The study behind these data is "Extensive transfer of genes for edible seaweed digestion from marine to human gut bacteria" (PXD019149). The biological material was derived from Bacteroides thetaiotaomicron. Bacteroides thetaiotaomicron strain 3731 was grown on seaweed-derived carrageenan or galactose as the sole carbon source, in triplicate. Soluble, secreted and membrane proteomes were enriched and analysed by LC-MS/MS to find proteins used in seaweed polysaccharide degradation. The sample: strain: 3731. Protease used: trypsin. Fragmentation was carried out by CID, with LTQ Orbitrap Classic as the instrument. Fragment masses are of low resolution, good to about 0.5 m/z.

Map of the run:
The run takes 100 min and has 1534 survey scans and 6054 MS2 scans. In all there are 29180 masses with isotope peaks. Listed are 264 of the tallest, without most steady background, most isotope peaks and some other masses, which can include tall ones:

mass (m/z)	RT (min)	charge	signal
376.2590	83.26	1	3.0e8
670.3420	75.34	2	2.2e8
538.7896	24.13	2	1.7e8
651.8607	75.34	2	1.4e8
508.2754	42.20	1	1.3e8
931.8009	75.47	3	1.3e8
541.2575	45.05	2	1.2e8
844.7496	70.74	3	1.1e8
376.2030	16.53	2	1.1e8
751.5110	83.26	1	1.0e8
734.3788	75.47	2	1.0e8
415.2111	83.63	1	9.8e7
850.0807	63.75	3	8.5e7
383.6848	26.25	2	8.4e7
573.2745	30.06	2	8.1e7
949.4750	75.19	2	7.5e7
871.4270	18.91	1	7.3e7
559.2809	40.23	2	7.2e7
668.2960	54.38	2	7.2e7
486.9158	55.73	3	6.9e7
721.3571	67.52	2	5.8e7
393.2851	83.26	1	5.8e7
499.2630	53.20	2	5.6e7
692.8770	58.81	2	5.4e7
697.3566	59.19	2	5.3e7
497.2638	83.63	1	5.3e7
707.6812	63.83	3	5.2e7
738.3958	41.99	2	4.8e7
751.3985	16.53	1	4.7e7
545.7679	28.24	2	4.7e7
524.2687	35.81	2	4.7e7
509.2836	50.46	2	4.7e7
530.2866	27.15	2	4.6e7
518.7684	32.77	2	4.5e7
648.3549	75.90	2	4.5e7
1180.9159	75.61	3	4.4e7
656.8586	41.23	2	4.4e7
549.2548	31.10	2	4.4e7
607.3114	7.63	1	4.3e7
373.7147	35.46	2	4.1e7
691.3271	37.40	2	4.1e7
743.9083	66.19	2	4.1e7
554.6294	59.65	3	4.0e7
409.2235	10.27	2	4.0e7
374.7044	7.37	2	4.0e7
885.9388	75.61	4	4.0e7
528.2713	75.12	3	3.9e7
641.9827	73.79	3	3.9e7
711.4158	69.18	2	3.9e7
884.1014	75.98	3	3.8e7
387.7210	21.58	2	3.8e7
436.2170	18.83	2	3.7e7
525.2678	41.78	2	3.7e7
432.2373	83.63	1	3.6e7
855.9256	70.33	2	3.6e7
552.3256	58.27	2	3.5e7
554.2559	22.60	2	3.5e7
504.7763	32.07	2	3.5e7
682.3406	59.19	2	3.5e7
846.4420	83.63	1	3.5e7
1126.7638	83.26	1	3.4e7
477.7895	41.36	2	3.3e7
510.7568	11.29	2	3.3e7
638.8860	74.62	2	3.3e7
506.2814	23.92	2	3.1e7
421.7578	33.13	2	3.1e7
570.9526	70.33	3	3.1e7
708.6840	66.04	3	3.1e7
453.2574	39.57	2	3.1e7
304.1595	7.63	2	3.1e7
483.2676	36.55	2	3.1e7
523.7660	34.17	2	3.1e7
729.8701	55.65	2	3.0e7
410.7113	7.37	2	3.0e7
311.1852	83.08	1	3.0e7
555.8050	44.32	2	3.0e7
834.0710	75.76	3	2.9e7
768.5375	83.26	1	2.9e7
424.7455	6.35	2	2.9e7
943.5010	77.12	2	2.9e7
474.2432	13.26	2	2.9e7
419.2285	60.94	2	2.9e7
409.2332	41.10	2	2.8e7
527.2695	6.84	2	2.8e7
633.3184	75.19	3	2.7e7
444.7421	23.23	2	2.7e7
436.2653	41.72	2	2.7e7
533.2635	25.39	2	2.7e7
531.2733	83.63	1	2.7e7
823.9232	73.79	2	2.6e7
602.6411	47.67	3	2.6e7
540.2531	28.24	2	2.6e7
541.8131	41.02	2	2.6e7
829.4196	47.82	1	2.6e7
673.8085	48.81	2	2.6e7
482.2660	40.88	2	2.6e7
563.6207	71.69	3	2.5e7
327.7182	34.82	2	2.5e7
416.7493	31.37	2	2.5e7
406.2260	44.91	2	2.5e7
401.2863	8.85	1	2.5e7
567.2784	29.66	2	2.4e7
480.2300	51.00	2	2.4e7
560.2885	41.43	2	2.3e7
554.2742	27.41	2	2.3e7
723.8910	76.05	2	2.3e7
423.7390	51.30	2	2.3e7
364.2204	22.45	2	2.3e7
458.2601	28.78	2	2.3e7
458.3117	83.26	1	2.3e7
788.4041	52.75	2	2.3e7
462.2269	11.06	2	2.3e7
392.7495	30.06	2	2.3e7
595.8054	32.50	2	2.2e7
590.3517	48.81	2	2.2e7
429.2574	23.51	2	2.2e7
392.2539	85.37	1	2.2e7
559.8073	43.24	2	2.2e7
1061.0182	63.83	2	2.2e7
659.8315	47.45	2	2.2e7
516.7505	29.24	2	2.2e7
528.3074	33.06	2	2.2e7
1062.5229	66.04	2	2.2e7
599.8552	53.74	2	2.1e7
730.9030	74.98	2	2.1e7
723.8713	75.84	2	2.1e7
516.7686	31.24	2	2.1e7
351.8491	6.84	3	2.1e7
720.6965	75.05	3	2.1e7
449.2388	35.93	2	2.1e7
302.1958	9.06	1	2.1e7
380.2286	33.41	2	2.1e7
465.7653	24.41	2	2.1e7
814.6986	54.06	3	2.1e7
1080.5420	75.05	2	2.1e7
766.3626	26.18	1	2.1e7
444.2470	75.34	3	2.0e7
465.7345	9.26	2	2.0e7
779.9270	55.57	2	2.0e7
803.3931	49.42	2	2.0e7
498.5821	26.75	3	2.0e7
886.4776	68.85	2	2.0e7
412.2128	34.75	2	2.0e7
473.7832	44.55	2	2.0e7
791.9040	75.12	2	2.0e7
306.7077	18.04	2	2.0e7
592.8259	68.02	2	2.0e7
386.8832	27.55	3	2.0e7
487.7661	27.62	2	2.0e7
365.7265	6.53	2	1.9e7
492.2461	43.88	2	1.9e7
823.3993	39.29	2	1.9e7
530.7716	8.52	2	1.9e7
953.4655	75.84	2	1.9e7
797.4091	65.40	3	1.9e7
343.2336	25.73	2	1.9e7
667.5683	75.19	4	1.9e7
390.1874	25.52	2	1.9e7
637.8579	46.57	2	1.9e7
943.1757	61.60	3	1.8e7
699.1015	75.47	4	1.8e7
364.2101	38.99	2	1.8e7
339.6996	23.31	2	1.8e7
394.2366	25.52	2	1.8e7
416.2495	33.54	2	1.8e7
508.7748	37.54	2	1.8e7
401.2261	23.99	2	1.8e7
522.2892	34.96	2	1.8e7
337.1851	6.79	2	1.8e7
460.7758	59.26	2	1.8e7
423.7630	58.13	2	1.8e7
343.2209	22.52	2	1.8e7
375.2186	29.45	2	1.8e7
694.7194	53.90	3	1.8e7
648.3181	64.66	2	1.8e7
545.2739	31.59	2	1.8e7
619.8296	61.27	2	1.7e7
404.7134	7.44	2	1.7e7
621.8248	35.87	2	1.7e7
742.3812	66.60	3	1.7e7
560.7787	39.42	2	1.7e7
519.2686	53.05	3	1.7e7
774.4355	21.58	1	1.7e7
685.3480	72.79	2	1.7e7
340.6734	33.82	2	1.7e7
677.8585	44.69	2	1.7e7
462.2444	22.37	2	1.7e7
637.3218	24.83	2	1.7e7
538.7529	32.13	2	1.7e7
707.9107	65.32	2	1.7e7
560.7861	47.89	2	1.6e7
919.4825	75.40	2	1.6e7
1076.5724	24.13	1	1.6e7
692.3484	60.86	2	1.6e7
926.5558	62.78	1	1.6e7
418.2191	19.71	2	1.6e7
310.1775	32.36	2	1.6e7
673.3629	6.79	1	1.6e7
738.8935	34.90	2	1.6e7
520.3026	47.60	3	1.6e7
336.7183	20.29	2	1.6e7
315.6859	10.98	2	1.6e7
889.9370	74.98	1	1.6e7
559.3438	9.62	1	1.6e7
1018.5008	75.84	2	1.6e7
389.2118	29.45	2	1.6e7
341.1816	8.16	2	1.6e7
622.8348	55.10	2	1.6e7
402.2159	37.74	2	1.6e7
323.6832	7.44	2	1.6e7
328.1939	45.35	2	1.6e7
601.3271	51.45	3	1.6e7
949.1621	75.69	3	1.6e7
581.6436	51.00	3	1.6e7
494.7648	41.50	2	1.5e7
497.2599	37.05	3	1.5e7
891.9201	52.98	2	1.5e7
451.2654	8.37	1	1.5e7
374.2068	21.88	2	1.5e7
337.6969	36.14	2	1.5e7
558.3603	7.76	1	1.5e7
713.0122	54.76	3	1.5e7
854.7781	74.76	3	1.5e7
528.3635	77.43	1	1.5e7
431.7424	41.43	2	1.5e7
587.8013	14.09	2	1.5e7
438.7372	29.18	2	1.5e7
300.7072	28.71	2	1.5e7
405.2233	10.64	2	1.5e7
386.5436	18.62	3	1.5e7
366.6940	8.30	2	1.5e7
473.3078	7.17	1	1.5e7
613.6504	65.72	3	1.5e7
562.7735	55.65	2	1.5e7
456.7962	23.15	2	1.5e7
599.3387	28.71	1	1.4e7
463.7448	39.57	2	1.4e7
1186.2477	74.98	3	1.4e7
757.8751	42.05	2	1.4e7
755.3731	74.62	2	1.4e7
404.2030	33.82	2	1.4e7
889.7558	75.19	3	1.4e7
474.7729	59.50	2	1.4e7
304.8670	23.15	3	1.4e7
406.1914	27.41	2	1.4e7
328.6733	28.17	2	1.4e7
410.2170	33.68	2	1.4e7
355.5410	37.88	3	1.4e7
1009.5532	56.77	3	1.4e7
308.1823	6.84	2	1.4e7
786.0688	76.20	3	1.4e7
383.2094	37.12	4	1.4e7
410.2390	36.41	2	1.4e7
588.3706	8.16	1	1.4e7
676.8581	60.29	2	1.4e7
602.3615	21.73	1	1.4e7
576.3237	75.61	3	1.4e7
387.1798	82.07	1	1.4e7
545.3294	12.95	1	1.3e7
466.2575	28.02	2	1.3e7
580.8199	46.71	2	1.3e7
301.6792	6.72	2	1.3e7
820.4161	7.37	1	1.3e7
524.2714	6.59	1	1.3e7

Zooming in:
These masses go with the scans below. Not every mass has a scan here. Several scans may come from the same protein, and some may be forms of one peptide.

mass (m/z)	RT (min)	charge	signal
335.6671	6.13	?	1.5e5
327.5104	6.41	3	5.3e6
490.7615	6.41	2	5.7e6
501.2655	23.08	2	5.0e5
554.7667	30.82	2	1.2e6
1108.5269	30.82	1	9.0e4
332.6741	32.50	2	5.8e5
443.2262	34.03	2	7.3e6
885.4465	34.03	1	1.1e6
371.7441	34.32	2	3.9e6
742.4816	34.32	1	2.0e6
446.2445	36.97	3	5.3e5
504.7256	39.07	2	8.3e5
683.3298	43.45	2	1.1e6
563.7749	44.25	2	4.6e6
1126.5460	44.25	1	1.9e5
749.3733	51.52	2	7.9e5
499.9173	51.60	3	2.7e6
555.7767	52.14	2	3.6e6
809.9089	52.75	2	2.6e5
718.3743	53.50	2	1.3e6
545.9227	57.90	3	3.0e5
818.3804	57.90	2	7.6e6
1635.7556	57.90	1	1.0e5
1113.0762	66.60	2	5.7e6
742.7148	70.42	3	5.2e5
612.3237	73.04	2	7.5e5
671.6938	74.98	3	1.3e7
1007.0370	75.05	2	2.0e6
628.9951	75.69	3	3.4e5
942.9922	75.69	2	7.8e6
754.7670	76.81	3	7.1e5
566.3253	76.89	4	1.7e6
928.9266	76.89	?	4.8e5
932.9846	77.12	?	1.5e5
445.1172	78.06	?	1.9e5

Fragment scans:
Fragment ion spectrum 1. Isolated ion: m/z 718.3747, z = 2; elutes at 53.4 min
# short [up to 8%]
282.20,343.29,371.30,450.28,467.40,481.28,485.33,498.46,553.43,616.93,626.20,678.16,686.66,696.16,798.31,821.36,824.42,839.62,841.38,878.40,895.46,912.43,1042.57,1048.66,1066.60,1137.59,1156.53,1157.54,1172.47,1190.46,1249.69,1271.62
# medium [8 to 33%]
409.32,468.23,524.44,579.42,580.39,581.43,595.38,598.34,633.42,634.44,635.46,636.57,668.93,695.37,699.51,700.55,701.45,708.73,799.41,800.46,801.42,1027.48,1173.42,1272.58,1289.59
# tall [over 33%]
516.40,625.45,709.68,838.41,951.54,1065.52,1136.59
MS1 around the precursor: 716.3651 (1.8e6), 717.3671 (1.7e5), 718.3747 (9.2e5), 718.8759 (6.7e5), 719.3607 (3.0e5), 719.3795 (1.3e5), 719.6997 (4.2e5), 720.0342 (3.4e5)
Peptide call: VSLANLNEADYVK (0.99)
Interpreted peaks: b3-18 (282.20), a4 (343.29), b4 (371.30), y3 (409.32), b5-17 (468.23), b5 (485.33), y4 or y9-18^2+ (524.44), b6-18 (580.39), b6-17 (581.43), y5 (595.38), b6 (598.34), y11^2+ (625.45), y12^2+ (668.93), b7-17 (695.37), precursor-18^2+ (709.68), y7-17 (821.36), b8-17 (824.42), y7 (838.41), b8 (841.38), b9-17 (895.46), b9 (912.43), y8 (951.54), b10 (1027.48), y9 (1065.52), y9 iso1 (1066.60), y10 (1136.59), y10 iso1 (1137.59), b11 (1190.46), y11 (1249.69), b12-18 (1271.62), b12-17 (1272.58), b12 (1289.59)

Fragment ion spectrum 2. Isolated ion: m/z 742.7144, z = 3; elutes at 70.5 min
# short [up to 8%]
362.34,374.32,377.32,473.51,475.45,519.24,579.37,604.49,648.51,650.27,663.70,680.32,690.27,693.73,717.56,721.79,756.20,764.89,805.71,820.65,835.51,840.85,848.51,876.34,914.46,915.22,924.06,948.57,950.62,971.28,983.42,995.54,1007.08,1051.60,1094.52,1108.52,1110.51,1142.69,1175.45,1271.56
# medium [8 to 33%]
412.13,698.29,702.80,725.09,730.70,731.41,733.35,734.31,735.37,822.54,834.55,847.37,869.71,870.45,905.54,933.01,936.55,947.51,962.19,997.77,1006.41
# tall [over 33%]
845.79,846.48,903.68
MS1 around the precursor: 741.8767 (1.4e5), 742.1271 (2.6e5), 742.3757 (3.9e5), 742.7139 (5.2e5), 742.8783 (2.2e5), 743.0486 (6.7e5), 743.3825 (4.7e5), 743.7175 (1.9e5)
Peptide call: TLAIEAVN[Deamidated]QSFTQSPYLTNK (0.65) or TLAIEAVNQ[Deamidated]SFTQSPYLTNK (0.30)
Interpreted peaks (top candidate): y3 (362.34), b7-18 (680.32), b7 (698.29), b13^2+ (702.80), y13^2+ (764.89), y7 (822.54), y16-18^2+ (905.54), y16^2+ (914.46), b17^2+ (933.01), y8 (950.62), y17-18^2+ (962.19), b18^2+ (983.42), y18^2+ (1006.41), y9 (1051.60), b11 (1175.45)

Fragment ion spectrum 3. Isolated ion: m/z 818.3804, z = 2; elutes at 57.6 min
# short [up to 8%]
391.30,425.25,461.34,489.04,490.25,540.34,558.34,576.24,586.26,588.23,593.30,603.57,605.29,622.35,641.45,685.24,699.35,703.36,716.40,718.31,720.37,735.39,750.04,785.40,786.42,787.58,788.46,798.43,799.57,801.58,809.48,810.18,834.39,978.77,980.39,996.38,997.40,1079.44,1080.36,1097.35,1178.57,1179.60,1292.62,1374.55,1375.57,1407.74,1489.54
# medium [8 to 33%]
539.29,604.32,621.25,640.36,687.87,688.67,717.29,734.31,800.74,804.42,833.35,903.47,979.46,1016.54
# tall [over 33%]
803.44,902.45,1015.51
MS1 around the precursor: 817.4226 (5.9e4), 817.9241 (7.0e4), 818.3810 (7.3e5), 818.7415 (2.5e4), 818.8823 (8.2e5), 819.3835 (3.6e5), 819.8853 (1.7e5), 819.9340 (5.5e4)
Peptide call: LDDNYLVYTNYDK (0.99)
Interpreted peaks: y3 (425.25), y4 (539.29), y4 iso1 (540.34), a5 (593.30), b5-17 (604.32), b5-17 iso1 (605.29), b5 (621.25), y5 (640.36), y5 iso1 (641.45), b6-18 (716.40), b6-17 (717.29), b6-17 iso1 (718.31), b6 (734.31), b6 iso1 (735.39), y6-18 (785.40), y6 (803.44), y6 iso1 (804.42), precursor-18^2+ (809.48), b7 (833.35), b7 iso1 (834.39), y7 (902.45), y7 iso1 (903.47), b8-17 (979.46), b8-17 iso1 (980.39), b8 (996.38), b8 iso1 (997.40), y8 (1015.51), y8 iso1 (1016.54), b9-18 (1079.44), b9-18 iso1 (1080.36), y9 (1178.57), y9 iso1 (1179.60), y10 (1292.62), b11 (1374.55), b11 iso1 (1375.57), y11 (1407.74), b12 (1489.54)

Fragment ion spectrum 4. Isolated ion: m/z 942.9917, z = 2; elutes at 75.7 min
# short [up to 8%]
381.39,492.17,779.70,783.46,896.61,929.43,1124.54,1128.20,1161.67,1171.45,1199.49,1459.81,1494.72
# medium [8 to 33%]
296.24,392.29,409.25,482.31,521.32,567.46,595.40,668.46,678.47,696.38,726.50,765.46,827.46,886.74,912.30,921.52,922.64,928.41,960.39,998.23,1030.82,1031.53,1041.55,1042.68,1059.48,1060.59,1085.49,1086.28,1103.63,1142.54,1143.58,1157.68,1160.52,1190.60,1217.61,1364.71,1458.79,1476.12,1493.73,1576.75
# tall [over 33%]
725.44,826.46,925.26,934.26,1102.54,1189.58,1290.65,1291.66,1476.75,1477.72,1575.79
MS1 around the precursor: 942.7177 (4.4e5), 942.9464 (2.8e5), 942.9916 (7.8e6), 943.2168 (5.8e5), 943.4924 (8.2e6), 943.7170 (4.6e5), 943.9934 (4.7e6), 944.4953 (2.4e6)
Peptide call: LPVVWTSYLTGFETGSK (0.99)
Interpreted peaks: a4 (381.39), y4 (392.29), b4 (409.25), y5 (521.32), a5 (567.46), b5 (595.40), a6 or y6 (668.46), b6-18 (678.47), b6 (696.38), y7 (725.44), y7 iso1 (726.50), b7-18 (765.46), b7 (783.46), y8 (826.46), y8 iso1 (827.46), y16^2+ (886.74), y9-18 (921.52), y9-18 iso1 (922.64), precursor-18^2+ (934.26), b9-18 (1041.55), b9-18 iso1 (1042.68), b9 (1059.48), b9 iso1 (1060.59), y10-17 (1085.49), y10 (1102.54), y10 iso1 (1103.63), y11-18 (1171.45), y11 (1189.58), y11 iso1 (1190.60), b11 (1217.61), y12 (1290.65), y12 iso1 (1291.66), b12 (1364.71), y13-18 (1458.79), y13-18 iso1 (1459.81), y13 (1476.75), y13 iso1 (1477.72), b13 (1493.73), b13 iso1 (1494.72), y14 (1575.79), y14 iso1 (1576.75)

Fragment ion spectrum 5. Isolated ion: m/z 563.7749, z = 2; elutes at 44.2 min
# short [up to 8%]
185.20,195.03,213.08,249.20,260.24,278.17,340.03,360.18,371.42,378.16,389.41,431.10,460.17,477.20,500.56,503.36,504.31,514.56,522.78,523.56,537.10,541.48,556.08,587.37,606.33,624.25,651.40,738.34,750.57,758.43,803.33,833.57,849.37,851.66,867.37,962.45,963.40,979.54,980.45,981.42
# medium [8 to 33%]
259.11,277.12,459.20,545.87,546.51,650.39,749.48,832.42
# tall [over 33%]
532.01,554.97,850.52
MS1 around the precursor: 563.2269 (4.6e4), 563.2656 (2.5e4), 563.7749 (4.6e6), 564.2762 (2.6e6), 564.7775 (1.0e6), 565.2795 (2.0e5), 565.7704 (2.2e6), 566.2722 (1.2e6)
Peptide call: M[Oxidation]ETVFNEIK (0.99)
Interpreted peaks: b2-18 (259.11), y2 (260.24), b2 (277.12), b3-18 (360.18), b3 (378.16), y3 (389.41), b4-18 (459.20), b4-18 iso1 (460.17), b4 (477.20), y4 (503.36), y4 iso1 (504.31), precursor-18^2+ (554.97), y5 (650.39), y5 iso1 (651.40), b6 (738.34), y6 (749.48), y6 iso1 (750.57), y7-18 (832.42), b7-18 (849.37), y7 (850.52), y7 iso1 (851.66), b7 (867.37), y8 (979.54), b8 (980.45), b8 iso1 (981.42)

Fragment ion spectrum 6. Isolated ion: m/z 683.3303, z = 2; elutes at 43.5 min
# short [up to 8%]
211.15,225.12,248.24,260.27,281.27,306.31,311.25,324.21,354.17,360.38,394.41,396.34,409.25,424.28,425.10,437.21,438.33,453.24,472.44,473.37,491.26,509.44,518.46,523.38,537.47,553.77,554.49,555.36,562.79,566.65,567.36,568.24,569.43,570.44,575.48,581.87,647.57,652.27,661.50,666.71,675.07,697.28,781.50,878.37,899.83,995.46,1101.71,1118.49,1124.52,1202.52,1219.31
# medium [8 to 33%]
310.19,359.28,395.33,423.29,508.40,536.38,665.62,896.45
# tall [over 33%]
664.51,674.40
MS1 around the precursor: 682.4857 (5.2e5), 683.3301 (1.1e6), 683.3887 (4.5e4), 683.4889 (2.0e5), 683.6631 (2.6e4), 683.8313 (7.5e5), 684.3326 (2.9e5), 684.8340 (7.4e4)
Peptide call: QIEVDEEQFTK (0.99)
Interpreted peaks: y2 (248.24), b3-17 (354.17), y3 (395.33), y3 iso1 (396.34), b4-17 (453.24), y4 (523.38), y5 (652.27), precursor-18^2+ (674.40), y6 (781.50), y7 (896.45), y8 (995.46), b9 (1118.49), y9 (1124.52)

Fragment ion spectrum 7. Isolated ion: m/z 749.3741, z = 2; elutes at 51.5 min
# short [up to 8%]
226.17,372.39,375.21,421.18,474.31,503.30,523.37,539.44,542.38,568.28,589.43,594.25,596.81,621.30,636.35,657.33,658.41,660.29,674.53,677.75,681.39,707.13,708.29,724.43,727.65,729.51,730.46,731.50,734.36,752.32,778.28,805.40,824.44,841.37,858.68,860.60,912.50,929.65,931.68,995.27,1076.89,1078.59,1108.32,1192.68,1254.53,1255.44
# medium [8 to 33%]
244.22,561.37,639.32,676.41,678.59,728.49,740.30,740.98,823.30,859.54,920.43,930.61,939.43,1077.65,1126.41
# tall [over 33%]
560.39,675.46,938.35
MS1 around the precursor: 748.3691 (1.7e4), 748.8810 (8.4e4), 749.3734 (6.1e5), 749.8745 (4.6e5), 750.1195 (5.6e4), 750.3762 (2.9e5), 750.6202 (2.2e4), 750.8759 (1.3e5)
Peptide call: AAYDFALAN[Deamidated]GMKPK (0.99)
Interpreted peaks: y2-18 (226.17), y2 (244.22), y3 (372.39), b4 (421.18), y4 (503.30), y10^2+ (539.44), y5-18 (542.38), y5 (560.39), y5 iso1 (561.37), b5 (568.28), y11^2+ (596.81), b6-18 (621.30), b6 (639.32), y6-18 (657.33), y6 (675.46), y6 iso1 (676.41), y12^2+ (678.59), a7 (724.43), y7-18 (728.49), b7-18 (734.36), precursor-18^2+ (740.30), b7 (752.32), b8-18 (805.40), b8 (823.30), b8 iso1 (824.44), y8 (859.54), y8 iso1 (860.60), y9-18 (912.50), b9-18 (920.43), y9 (930.61), y9 iso1 (931.68), b9 (938.35), b9 iso1 (939.43), y10 (1077.65), y10 iso1 (1078.59), b11 (1126.41), y11 (1192.68), b12 (1254.53), b12 iso1 (1255.44)

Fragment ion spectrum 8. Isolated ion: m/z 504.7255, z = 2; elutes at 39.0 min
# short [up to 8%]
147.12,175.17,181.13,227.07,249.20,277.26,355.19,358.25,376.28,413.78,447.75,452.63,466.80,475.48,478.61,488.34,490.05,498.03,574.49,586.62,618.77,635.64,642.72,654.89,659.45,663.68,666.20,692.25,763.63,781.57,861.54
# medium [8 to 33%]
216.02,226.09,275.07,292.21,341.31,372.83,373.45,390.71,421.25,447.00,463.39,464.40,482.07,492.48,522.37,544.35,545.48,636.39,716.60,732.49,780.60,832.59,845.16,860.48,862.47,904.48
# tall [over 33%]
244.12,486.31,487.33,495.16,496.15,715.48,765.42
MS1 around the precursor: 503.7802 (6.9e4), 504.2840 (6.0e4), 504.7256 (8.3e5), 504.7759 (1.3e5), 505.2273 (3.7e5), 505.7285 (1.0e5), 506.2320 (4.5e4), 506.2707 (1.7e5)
Peptide call: NEENPFMK (0.98)
Interpreted peaks: y1 (147.12), a2 (216.02), b2-18 (226.09), b2 (244.12), b3-18 (355.19), b4 (487.33), b4 iso1 (488.34), precursor-18^2+ (496.15), y4 (522.37), y5 (636.39), y6 (765.42), b7 (862.47)

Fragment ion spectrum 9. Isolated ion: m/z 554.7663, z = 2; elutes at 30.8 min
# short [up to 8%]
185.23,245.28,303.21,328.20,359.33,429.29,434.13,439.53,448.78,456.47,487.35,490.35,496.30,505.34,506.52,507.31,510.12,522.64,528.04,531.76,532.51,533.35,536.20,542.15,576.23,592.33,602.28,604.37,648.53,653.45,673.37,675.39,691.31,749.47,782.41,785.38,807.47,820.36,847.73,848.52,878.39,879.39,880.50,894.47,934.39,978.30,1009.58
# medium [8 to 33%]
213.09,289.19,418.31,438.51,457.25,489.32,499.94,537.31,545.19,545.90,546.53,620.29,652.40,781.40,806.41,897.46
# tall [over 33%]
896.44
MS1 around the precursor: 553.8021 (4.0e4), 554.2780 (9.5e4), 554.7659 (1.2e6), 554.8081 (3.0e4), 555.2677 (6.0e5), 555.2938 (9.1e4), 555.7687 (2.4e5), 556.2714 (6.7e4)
Peptide call: VLDEYAENR (0.99)
Interpreted peaks: a2 (185.23), b2 (213.09), y4^2+ (245.28), y2 (289.19), b3 (328.20), y3 (418.31), b4 (457.25), y4 (489.32), y4 iso1 (490.35), y8^2+ (505.34), precursor-18^2+ (545.90), a5 (592.33), b5-18 (602.28), b5 (620.29), y5 (652.40), y5 iso1 (653.45), b6-18 (673.37), b6 (691.31), y6 (781.40), y6 iso1 (782.41), b7 (820.36), y7-18 (878.39), y7 (896.44), y7 iso1 (897.46), y8 (1009.58)

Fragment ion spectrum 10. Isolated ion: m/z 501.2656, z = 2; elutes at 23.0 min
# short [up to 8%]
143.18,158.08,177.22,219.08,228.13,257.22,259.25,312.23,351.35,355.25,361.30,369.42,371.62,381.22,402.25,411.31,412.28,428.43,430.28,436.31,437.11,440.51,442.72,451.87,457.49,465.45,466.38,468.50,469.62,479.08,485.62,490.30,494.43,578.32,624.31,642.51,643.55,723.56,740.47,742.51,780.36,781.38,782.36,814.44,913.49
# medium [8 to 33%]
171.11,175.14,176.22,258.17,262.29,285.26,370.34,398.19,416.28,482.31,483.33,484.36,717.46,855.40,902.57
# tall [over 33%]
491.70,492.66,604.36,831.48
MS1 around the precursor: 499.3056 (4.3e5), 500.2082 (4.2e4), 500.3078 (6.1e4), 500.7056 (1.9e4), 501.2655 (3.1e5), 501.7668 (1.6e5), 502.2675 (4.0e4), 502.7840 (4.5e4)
Peptide call: VANINEVDK (0.99)
Interpreted peaks: a2 (143.18), b2 (171.11), a3 (257.22), y2 (262.29), b3 (285.26), y3 (361.30), a4 (370.34), b4-17 (381.22), b4 (398.19), y7^2+ (416.28), y4 (490.30), precursor-18^2+ (492.66), b5-18 (494.43), y5 (604.36), b6-17 (624.31), y6 (717.46), b7 (740.47), y7-17 (814.44), y7 (831.48), b8 (855.40), y8 (902.57)

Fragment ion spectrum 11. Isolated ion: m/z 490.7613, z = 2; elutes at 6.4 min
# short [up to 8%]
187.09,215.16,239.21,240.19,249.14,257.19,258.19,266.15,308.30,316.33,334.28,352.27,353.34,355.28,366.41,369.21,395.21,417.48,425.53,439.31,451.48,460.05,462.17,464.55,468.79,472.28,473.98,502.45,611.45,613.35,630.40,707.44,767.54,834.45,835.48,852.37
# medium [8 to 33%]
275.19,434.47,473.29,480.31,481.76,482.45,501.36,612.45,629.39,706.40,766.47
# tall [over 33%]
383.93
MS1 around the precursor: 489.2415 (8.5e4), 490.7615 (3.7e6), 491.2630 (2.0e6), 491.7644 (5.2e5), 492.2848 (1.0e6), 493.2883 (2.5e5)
Peptide call: ITHQPEQK (0.99)
Interpreted peaks: b2 (215.16), y2-18 (257.19), y2-17 (258.19), y2 (275.19), b3-18 (334.28), b3 (352.27), b3 iso1 (353.34), y6^2+ (383.93), y7^2+ (434.47), b4 (480.31), precursor-18^2+ (481.76), y4 (501.36), y4 iso1 (502.45), y5-18 (611.45), y5-17 (612.45), y5-17 iso1 (613.35), y5 (629.39), y5 iso1 (630.40), b6 (706.40), b6 iso1 (707.44), y6 (766.47), y6 iso1 (767.54), b7 (834.45), b7 iso1 (835.48)

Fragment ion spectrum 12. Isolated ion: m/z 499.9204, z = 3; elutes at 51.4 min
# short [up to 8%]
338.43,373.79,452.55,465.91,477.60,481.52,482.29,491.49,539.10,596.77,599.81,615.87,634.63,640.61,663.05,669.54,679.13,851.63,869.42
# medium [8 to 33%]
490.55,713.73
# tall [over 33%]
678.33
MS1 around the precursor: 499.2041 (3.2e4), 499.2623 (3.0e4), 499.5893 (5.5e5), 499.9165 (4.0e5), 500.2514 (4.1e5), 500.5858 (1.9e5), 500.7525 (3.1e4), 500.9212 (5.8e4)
Same neutral mass as scan 7, in a different charge state and at about the same time. Recurring here: scan 7's y10^2+, y11^2+ and y12^2+.
Peptide call: AAYDFALAN[Deamidated]GMKPK (0.90)
Interpreted peaks: y10^2+ (539.10), y11^2+ (596.77), y12-18^2+ (669.54), y12^2+ (678.33), y13^2+ (713.73)

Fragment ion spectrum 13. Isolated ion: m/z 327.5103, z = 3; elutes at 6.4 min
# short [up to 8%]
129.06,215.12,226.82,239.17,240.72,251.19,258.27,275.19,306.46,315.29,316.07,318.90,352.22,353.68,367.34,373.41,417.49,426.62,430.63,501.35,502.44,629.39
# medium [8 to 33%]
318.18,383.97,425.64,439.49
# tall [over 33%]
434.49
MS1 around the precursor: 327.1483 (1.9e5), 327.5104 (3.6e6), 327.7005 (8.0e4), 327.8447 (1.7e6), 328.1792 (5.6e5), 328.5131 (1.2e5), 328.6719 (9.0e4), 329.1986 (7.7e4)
The same neutral mass as scan 11, in a different charge state and at about the same time. Shared peaks include scan 11's b2, b3, y2, y4, y5, y6^2+ and y7^2+.
Peptide call: ITHQPEQK (0.99)
Interpreted peaks: b2 (215.12), b4^2+ (240.72), y4^2+ (251.19), y2 (275.19), b3 (352.22), b6^2+ (353.68), y6^2+ (383.97), y7-17^2+ or y7-18^2+ (425.64), y7^2+ (434.49), y4 (501.35), y4 iso1 (502.44), y5 (629.39)

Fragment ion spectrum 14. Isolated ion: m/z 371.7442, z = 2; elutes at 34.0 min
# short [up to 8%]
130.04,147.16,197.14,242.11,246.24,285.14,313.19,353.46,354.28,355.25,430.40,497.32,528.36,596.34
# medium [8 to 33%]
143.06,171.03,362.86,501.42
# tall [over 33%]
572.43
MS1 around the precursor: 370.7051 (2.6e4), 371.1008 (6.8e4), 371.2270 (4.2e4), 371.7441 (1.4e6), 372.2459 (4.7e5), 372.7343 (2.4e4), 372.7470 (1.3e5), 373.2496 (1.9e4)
Peptide call: GIAAALVK (0.99)
Interpreted peaks: a2 (143.06), y1 (147.16), b2 (171.03), b3 (242.11), y2 (246.24), b4 (313.19), precursor-18^2+ (362.86), y4 (430.40), b6 (497.32), y5 (501.42), y6 (572.43), b7 (596.34)

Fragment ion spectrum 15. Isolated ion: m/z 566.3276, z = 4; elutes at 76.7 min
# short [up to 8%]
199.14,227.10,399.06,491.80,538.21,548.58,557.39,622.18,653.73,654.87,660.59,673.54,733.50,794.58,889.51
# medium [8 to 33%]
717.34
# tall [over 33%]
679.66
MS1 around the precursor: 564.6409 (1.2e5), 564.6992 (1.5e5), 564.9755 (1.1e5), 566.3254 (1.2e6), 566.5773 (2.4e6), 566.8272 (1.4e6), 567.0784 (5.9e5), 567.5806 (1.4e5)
Peptide call: LLGDYLDIIHTIVPKPIEGR (0.90)
Interpreted peaks: a2 (199.14), b2 (227.10), y13^3+ (491.80), y16^3+ (622.18), y18-18^3+ (673.54), y18^3+ (679.66), y19^3+ (717.34)

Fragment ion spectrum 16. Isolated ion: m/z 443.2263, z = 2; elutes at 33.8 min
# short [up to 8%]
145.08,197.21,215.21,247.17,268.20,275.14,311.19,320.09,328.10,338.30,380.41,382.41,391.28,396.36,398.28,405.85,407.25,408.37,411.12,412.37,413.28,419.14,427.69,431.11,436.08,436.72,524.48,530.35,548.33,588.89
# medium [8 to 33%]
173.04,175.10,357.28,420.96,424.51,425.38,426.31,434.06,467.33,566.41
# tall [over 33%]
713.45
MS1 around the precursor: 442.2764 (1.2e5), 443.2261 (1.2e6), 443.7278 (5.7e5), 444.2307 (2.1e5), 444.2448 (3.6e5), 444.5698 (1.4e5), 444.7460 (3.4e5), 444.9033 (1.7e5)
Peptide call: TAFVEYR (0.99)
Interpreted peaks: a2 (145.08), b2 (173.04), y1 (175.10), b3 (320.09), y2 (338.30), y5^2+ (357.28), b4 (419.14), precursor-18^2+ (434.06), y3 (467.33), y4 (566.41), y5 (713.45)

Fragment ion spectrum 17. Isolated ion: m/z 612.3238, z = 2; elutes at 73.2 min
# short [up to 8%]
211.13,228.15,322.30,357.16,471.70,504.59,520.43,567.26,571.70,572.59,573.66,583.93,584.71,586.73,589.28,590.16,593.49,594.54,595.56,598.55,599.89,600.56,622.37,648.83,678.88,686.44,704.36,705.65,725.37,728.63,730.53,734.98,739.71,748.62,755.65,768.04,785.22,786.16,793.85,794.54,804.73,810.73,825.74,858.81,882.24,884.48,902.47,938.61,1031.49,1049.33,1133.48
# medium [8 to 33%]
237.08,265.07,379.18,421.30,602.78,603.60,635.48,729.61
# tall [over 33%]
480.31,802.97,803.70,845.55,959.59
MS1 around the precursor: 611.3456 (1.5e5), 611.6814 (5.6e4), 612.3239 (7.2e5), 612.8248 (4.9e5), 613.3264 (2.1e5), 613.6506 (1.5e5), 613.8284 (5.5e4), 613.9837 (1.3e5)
Peptide call: TYNPLDVVFR (0.99)
Interpreted peaks: a2 (237.08), b2 (265.07), y2 (322.30), b3 (379.18), y3 (421.30), y8^2+ (480.31), y4 (520.43), b5 (589.28), y5 (635.48), b6-18 (686.44), b6 (704.36), y6 (748.62), y7 (845.55), b8-18 (884.48), b8 (902.47), y8 (959.59), b9-18 (1031.49)

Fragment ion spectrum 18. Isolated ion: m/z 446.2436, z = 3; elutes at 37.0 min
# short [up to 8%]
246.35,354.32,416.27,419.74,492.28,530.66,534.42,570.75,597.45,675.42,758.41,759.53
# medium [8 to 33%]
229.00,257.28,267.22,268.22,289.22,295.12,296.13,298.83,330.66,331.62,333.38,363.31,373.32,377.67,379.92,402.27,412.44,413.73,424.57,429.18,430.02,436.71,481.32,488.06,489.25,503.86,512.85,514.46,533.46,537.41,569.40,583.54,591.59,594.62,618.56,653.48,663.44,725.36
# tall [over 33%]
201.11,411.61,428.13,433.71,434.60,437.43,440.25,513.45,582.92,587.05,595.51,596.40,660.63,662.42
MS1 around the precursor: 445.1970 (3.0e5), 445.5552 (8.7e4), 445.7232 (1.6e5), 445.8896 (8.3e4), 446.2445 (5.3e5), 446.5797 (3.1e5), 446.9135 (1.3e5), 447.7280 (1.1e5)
Peptide call: QAIEGIENHVVK (0.98)
Interpreted peaks: y2 (246.35), b3-18 (295.12), y6-18^2+ (354.32), y6^2+ (363.31), b8^2+ (428.13), precursor-18^3+ (440.25), b5-18 (481.32), y9^2+ (512.85), y10^2+ (569.40), y6 (725.36)

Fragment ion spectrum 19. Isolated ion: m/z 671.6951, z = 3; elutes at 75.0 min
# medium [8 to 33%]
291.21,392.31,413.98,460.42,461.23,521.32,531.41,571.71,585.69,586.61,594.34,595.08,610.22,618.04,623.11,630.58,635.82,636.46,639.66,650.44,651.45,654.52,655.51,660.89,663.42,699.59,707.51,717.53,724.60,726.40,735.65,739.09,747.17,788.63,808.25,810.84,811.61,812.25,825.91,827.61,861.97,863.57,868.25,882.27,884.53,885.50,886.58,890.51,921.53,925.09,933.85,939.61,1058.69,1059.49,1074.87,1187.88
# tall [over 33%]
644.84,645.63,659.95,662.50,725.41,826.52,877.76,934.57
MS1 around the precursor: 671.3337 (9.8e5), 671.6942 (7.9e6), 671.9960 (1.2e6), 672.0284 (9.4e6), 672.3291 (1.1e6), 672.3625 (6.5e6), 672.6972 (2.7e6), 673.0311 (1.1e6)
Against scan 4, this peptide measures about 128.09 Da heavier. The peaks in common include scan 4's y4, y5, y7 and y8. Moved by the same mass: that scan's b9 to 1187.88 (b10 here).
Peptide call: KLPVVWTSYLTGFETGSK (0.99)
Interpreted peaks: y3 (291.21), y4 (392.31), y8^2+ (413.98), y5 (521.32), b10^2+ (594.34), b11^2+ (644.84), y6-18 (650.44), y7 (725.41), y7 iso1 (726.40), y13^2+ (739.09), b13^2+ (747.17), y14^2+ (788.63), b14^2+ (811.61), y8 (826.52), y8 iso1 (827.61), b15^2+ (861.97), b16^2+ (890.51), y9 (939.61), b9 (1074.87), b10 (1187.88)

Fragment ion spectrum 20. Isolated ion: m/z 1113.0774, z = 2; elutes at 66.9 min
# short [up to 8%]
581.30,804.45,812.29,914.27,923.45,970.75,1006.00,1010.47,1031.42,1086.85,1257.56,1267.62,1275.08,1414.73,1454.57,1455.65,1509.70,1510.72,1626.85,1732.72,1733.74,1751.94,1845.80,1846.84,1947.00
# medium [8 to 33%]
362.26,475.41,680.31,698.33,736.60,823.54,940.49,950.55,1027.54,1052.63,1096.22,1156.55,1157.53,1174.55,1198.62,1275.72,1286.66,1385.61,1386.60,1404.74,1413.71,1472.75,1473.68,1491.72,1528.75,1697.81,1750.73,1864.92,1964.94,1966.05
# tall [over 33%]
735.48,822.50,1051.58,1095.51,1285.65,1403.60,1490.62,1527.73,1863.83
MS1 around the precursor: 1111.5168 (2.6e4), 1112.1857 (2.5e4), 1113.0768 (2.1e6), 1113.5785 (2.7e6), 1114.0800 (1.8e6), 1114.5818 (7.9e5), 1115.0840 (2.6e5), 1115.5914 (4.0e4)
Peptide call: TLAIEAVNQSFTQSPYLTNK (0.99)
Interpreted peaks: y3 (362.26), y4 (475.41), b6-18 (581.30), b7-18 (680.31), b7 (698.33), y6 (735.48), y6 iso1 (736.60), y7-18 (804.45), b8 (812.29), y7 (822.50), y7 iso1 (823.54), y16^2+ (914.27), b9-17 (923.45), b9 (940.49), y8 (950.55), y17^2+ (970.75), y18^2+ (1006.00), b10-17 (1010.47), b10 (1027.54), y9 (1051.58), y9 iso1 (1052.63), b11-18 (1156.55), b11 (1174.55), y10 (1198.62), b12-18 (1257.56), y11-18 (1267.62), b12 (1275.72), y11 (1285.65), y11 iso1 (1286.66), b13-18 (1385.61), b13-18 iso1 (1386.60), b13 (1403.60), b13 iso1 (1404.74), y12 (1413.71), y12 iso1 (1414.73), b14-18 (1472.75), b14 (1490.62), b14 iso1 (1491.72), y13-18 (1509.70), y13-17 (1510.72), y13 (1527.73), y13 iso1 (1528.75), y14 (1626.85), y15 (1697.81), b16-18 (1732.72), b16 (1750.73), b17-18 (1845.80), b17 (1863.83), b17 iso1 (1864.92), b18-18 (1947.00), b18 (1964.94), b18 iso1 (1966.05)

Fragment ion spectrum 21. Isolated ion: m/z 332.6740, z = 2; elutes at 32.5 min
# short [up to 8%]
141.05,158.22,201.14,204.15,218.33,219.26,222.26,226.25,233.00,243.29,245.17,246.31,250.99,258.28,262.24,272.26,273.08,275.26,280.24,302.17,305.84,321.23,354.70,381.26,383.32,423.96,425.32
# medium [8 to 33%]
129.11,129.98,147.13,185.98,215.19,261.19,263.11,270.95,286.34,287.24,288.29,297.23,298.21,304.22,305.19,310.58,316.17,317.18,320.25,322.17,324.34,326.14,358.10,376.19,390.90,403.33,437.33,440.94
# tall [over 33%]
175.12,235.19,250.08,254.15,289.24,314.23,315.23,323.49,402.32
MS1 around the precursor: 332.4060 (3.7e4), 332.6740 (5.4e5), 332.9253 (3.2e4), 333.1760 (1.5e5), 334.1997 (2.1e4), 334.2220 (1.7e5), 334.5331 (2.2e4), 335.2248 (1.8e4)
Peptide call: unknown

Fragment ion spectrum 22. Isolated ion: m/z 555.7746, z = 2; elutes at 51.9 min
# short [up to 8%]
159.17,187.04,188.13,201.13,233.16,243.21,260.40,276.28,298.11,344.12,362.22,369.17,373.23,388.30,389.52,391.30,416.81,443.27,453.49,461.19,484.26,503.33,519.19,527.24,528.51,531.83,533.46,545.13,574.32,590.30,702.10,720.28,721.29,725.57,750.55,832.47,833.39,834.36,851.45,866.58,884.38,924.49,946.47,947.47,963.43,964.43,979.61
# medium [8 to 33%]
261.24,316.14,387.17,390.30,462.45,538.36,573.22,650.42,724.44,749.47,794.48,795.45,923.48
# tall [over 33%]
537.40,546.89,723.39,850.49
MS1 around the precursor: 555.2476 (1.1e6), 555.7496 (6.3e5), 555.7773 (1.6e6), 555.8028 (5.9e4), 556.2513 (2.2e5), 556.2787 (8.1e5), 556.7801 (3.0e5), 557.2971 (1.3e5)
Compared with scan 5, the neutral mass is about 16.00 Da lighter. Shared peaks include that scan's y2, y4, y5, y6, y7 and y8. Shifted by that mass: scan 5's b2 to 261.24, b3 to 362.22, b4 to 461.19, b7 to 851.45, b8 to 964.43.
Peptide call: METVFNEIK (0.90)
Interpreted peaks: a2 (233.16), y2 (260.40), b2 (261.24), b3 (362.22), y7-18^2+ (416.81), b4-18 (443.27), b4 (461.19), y4 (503.33), precursor-18^2+ (546.89), y5 (650.42), y6 (749.47), y6 iso1 (750.55), y7-18 (832.47), b7-17 (834.36), y7 (850.49), b7 (851.45), b8-18 (946.47), b8 (964.43), y8 (979.61)

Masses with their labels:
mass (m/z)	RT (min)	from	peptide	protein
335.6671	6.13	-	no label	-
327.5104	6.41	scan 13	ITHQPEQK	N-acetyltransferase (A0A415M281)
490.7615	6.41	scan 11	ITHQPEQK	N-acetyltransferase (A0A415M281)
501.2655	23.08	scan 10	VANINEVDK	DNA starvation/stationary phase protection protein (A0A412GMZ4)
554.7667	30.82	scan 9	VLDEYAENR	aspD
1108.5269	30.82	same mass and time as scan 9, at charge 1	VLDEYAENR	aspD
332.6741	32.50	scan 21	no label	-
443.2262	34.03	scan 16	TAFVEYR	N-acetyltransferase (A0A415M281)
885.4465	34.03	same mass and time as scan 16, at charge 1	TAFVEYR	N-acetyltransferase (A0A415M281)
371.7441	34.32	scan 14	GIAAALVK	N-acetyltransferase (A0A415M281)
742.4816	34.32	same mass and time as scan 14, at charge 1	GIAAALVK	N-acetyltransferase (A0A415M281)
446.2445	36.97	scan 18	QAIEGIENHVVK	RepA protein (A0A6I0T2W6)
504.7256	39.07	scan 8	NEENPFMK	RepA protein (A0A6I0T2W6)
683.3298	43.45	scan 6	QIEVDEEQFTK	RepA protein (A0A6I0T2W6)
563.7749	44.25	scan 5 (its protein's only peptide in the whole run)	M[Oxidation]ETVFNEIK	DUF308 domain-containing protein (A0A943HST1) (rests on one peptide)
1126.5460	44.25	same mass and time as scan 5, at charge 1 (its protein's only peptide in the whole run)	M[Oxidation]ETVFNEIK	DUF308 domain-containing protein (A0A943HST1) (rests on one peptide)
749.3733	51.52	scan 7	AAYDFALAN[Deamidated]GMKPK	N-acetyltransferase (A0A415M281)
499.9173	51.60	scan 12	AAYDFALAN[Deamidated]GMKPK	N-acetyltransferase (A0A415M281)
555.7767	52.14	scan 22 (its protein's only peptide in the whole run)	METVFNEIK	DUF308 domain-containing protein (A0A943HST1) (rests on one peptide)
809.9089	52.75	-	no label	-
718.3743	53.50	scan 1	VSLANLNEADYVK	aspD
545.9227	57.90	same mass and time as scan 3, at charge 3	LDDNYLVYTNYDK	DUF4136 domain-containing protein (A0A0N7IAU0)
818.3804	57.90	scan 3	LDDNYLVYTNYDK	DUF4136 domain-containing protein (A0A0N7IAU0)
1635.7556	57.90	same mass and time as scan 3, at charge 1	LDDNYLVYTNYDK	DUF4136 domain-containing protein (A0A0N7IAU0)
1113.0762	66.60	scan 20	TLAIEAVNQSFTQSPYLTNK	DUF4136 domain-containing protein (A0A0N7IAU0)
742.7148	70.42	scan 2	TLAIEAVN[Deamidated]QSFTQSPYLTNK (site uncertain)	DUF4136 domain-containing protein (A0A0N7IAU0)
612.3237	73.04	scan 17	TYNPLDVVFR	aspD
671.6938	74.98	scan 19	KLPVVWTSYLTGFETGSK	DUF4136 domain-containing protein (A0A0N7IAU0)
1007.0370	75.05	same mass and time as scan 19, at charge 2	KLPVVWTSYLTGFETGSK	DUF4136 domain-containing protein (A0A0N7IAU0)
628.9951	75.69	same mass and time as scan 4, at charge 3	LPVVWTSYLTGFETGSK	DUF4136 domain-containing protein (A0A0N7IAU0)
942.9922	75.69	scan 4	LPVVWTSYLTGFETGSK	DUF4136 domain-containing protein (A0A0N7IAU0)
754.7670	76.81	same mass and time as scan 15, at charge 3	LLGDYLDIIHTIVPKPIEGR	N-acetyltransferase (A0A415M281)
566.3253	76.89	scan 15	LLGDYLDIIHTIVPKPIEGR	N-acetyltransferase (A0A415M281)
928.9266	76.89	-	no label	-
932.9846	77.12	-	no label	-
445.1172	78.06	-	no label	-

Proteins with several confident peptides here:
- Scans 1, 9 and 17: 3 peptides of Aspartate 4-decarboxylase (aspD, A0A6I0SUU4). These scans cover residues 496-505, 529-541 and 549-557 of its 557 residues.
- Scans 2, 3, 4, 19 and 20: 4 peptides of DUF4136 domain-containing protein (DW011_12390, A0A0N7IAU0). These scans cover residues 26-38, 169-186 and 191-210 of its 210 residues.
- Scans 6, 8 and 18: 3 peptides of RepA protein (GAN75_27450, A0A6I0T2W6). These scans cover residues 15-34 and 66-76 of its 196 residues.
- Scans 7, 11, 12, 13, 14, 15 and 16: 5 peptides of N-acetyltransferase (DW011_08855, A0A415M281). These scans cover residues 21-28 and 38-86 of its 106 residues.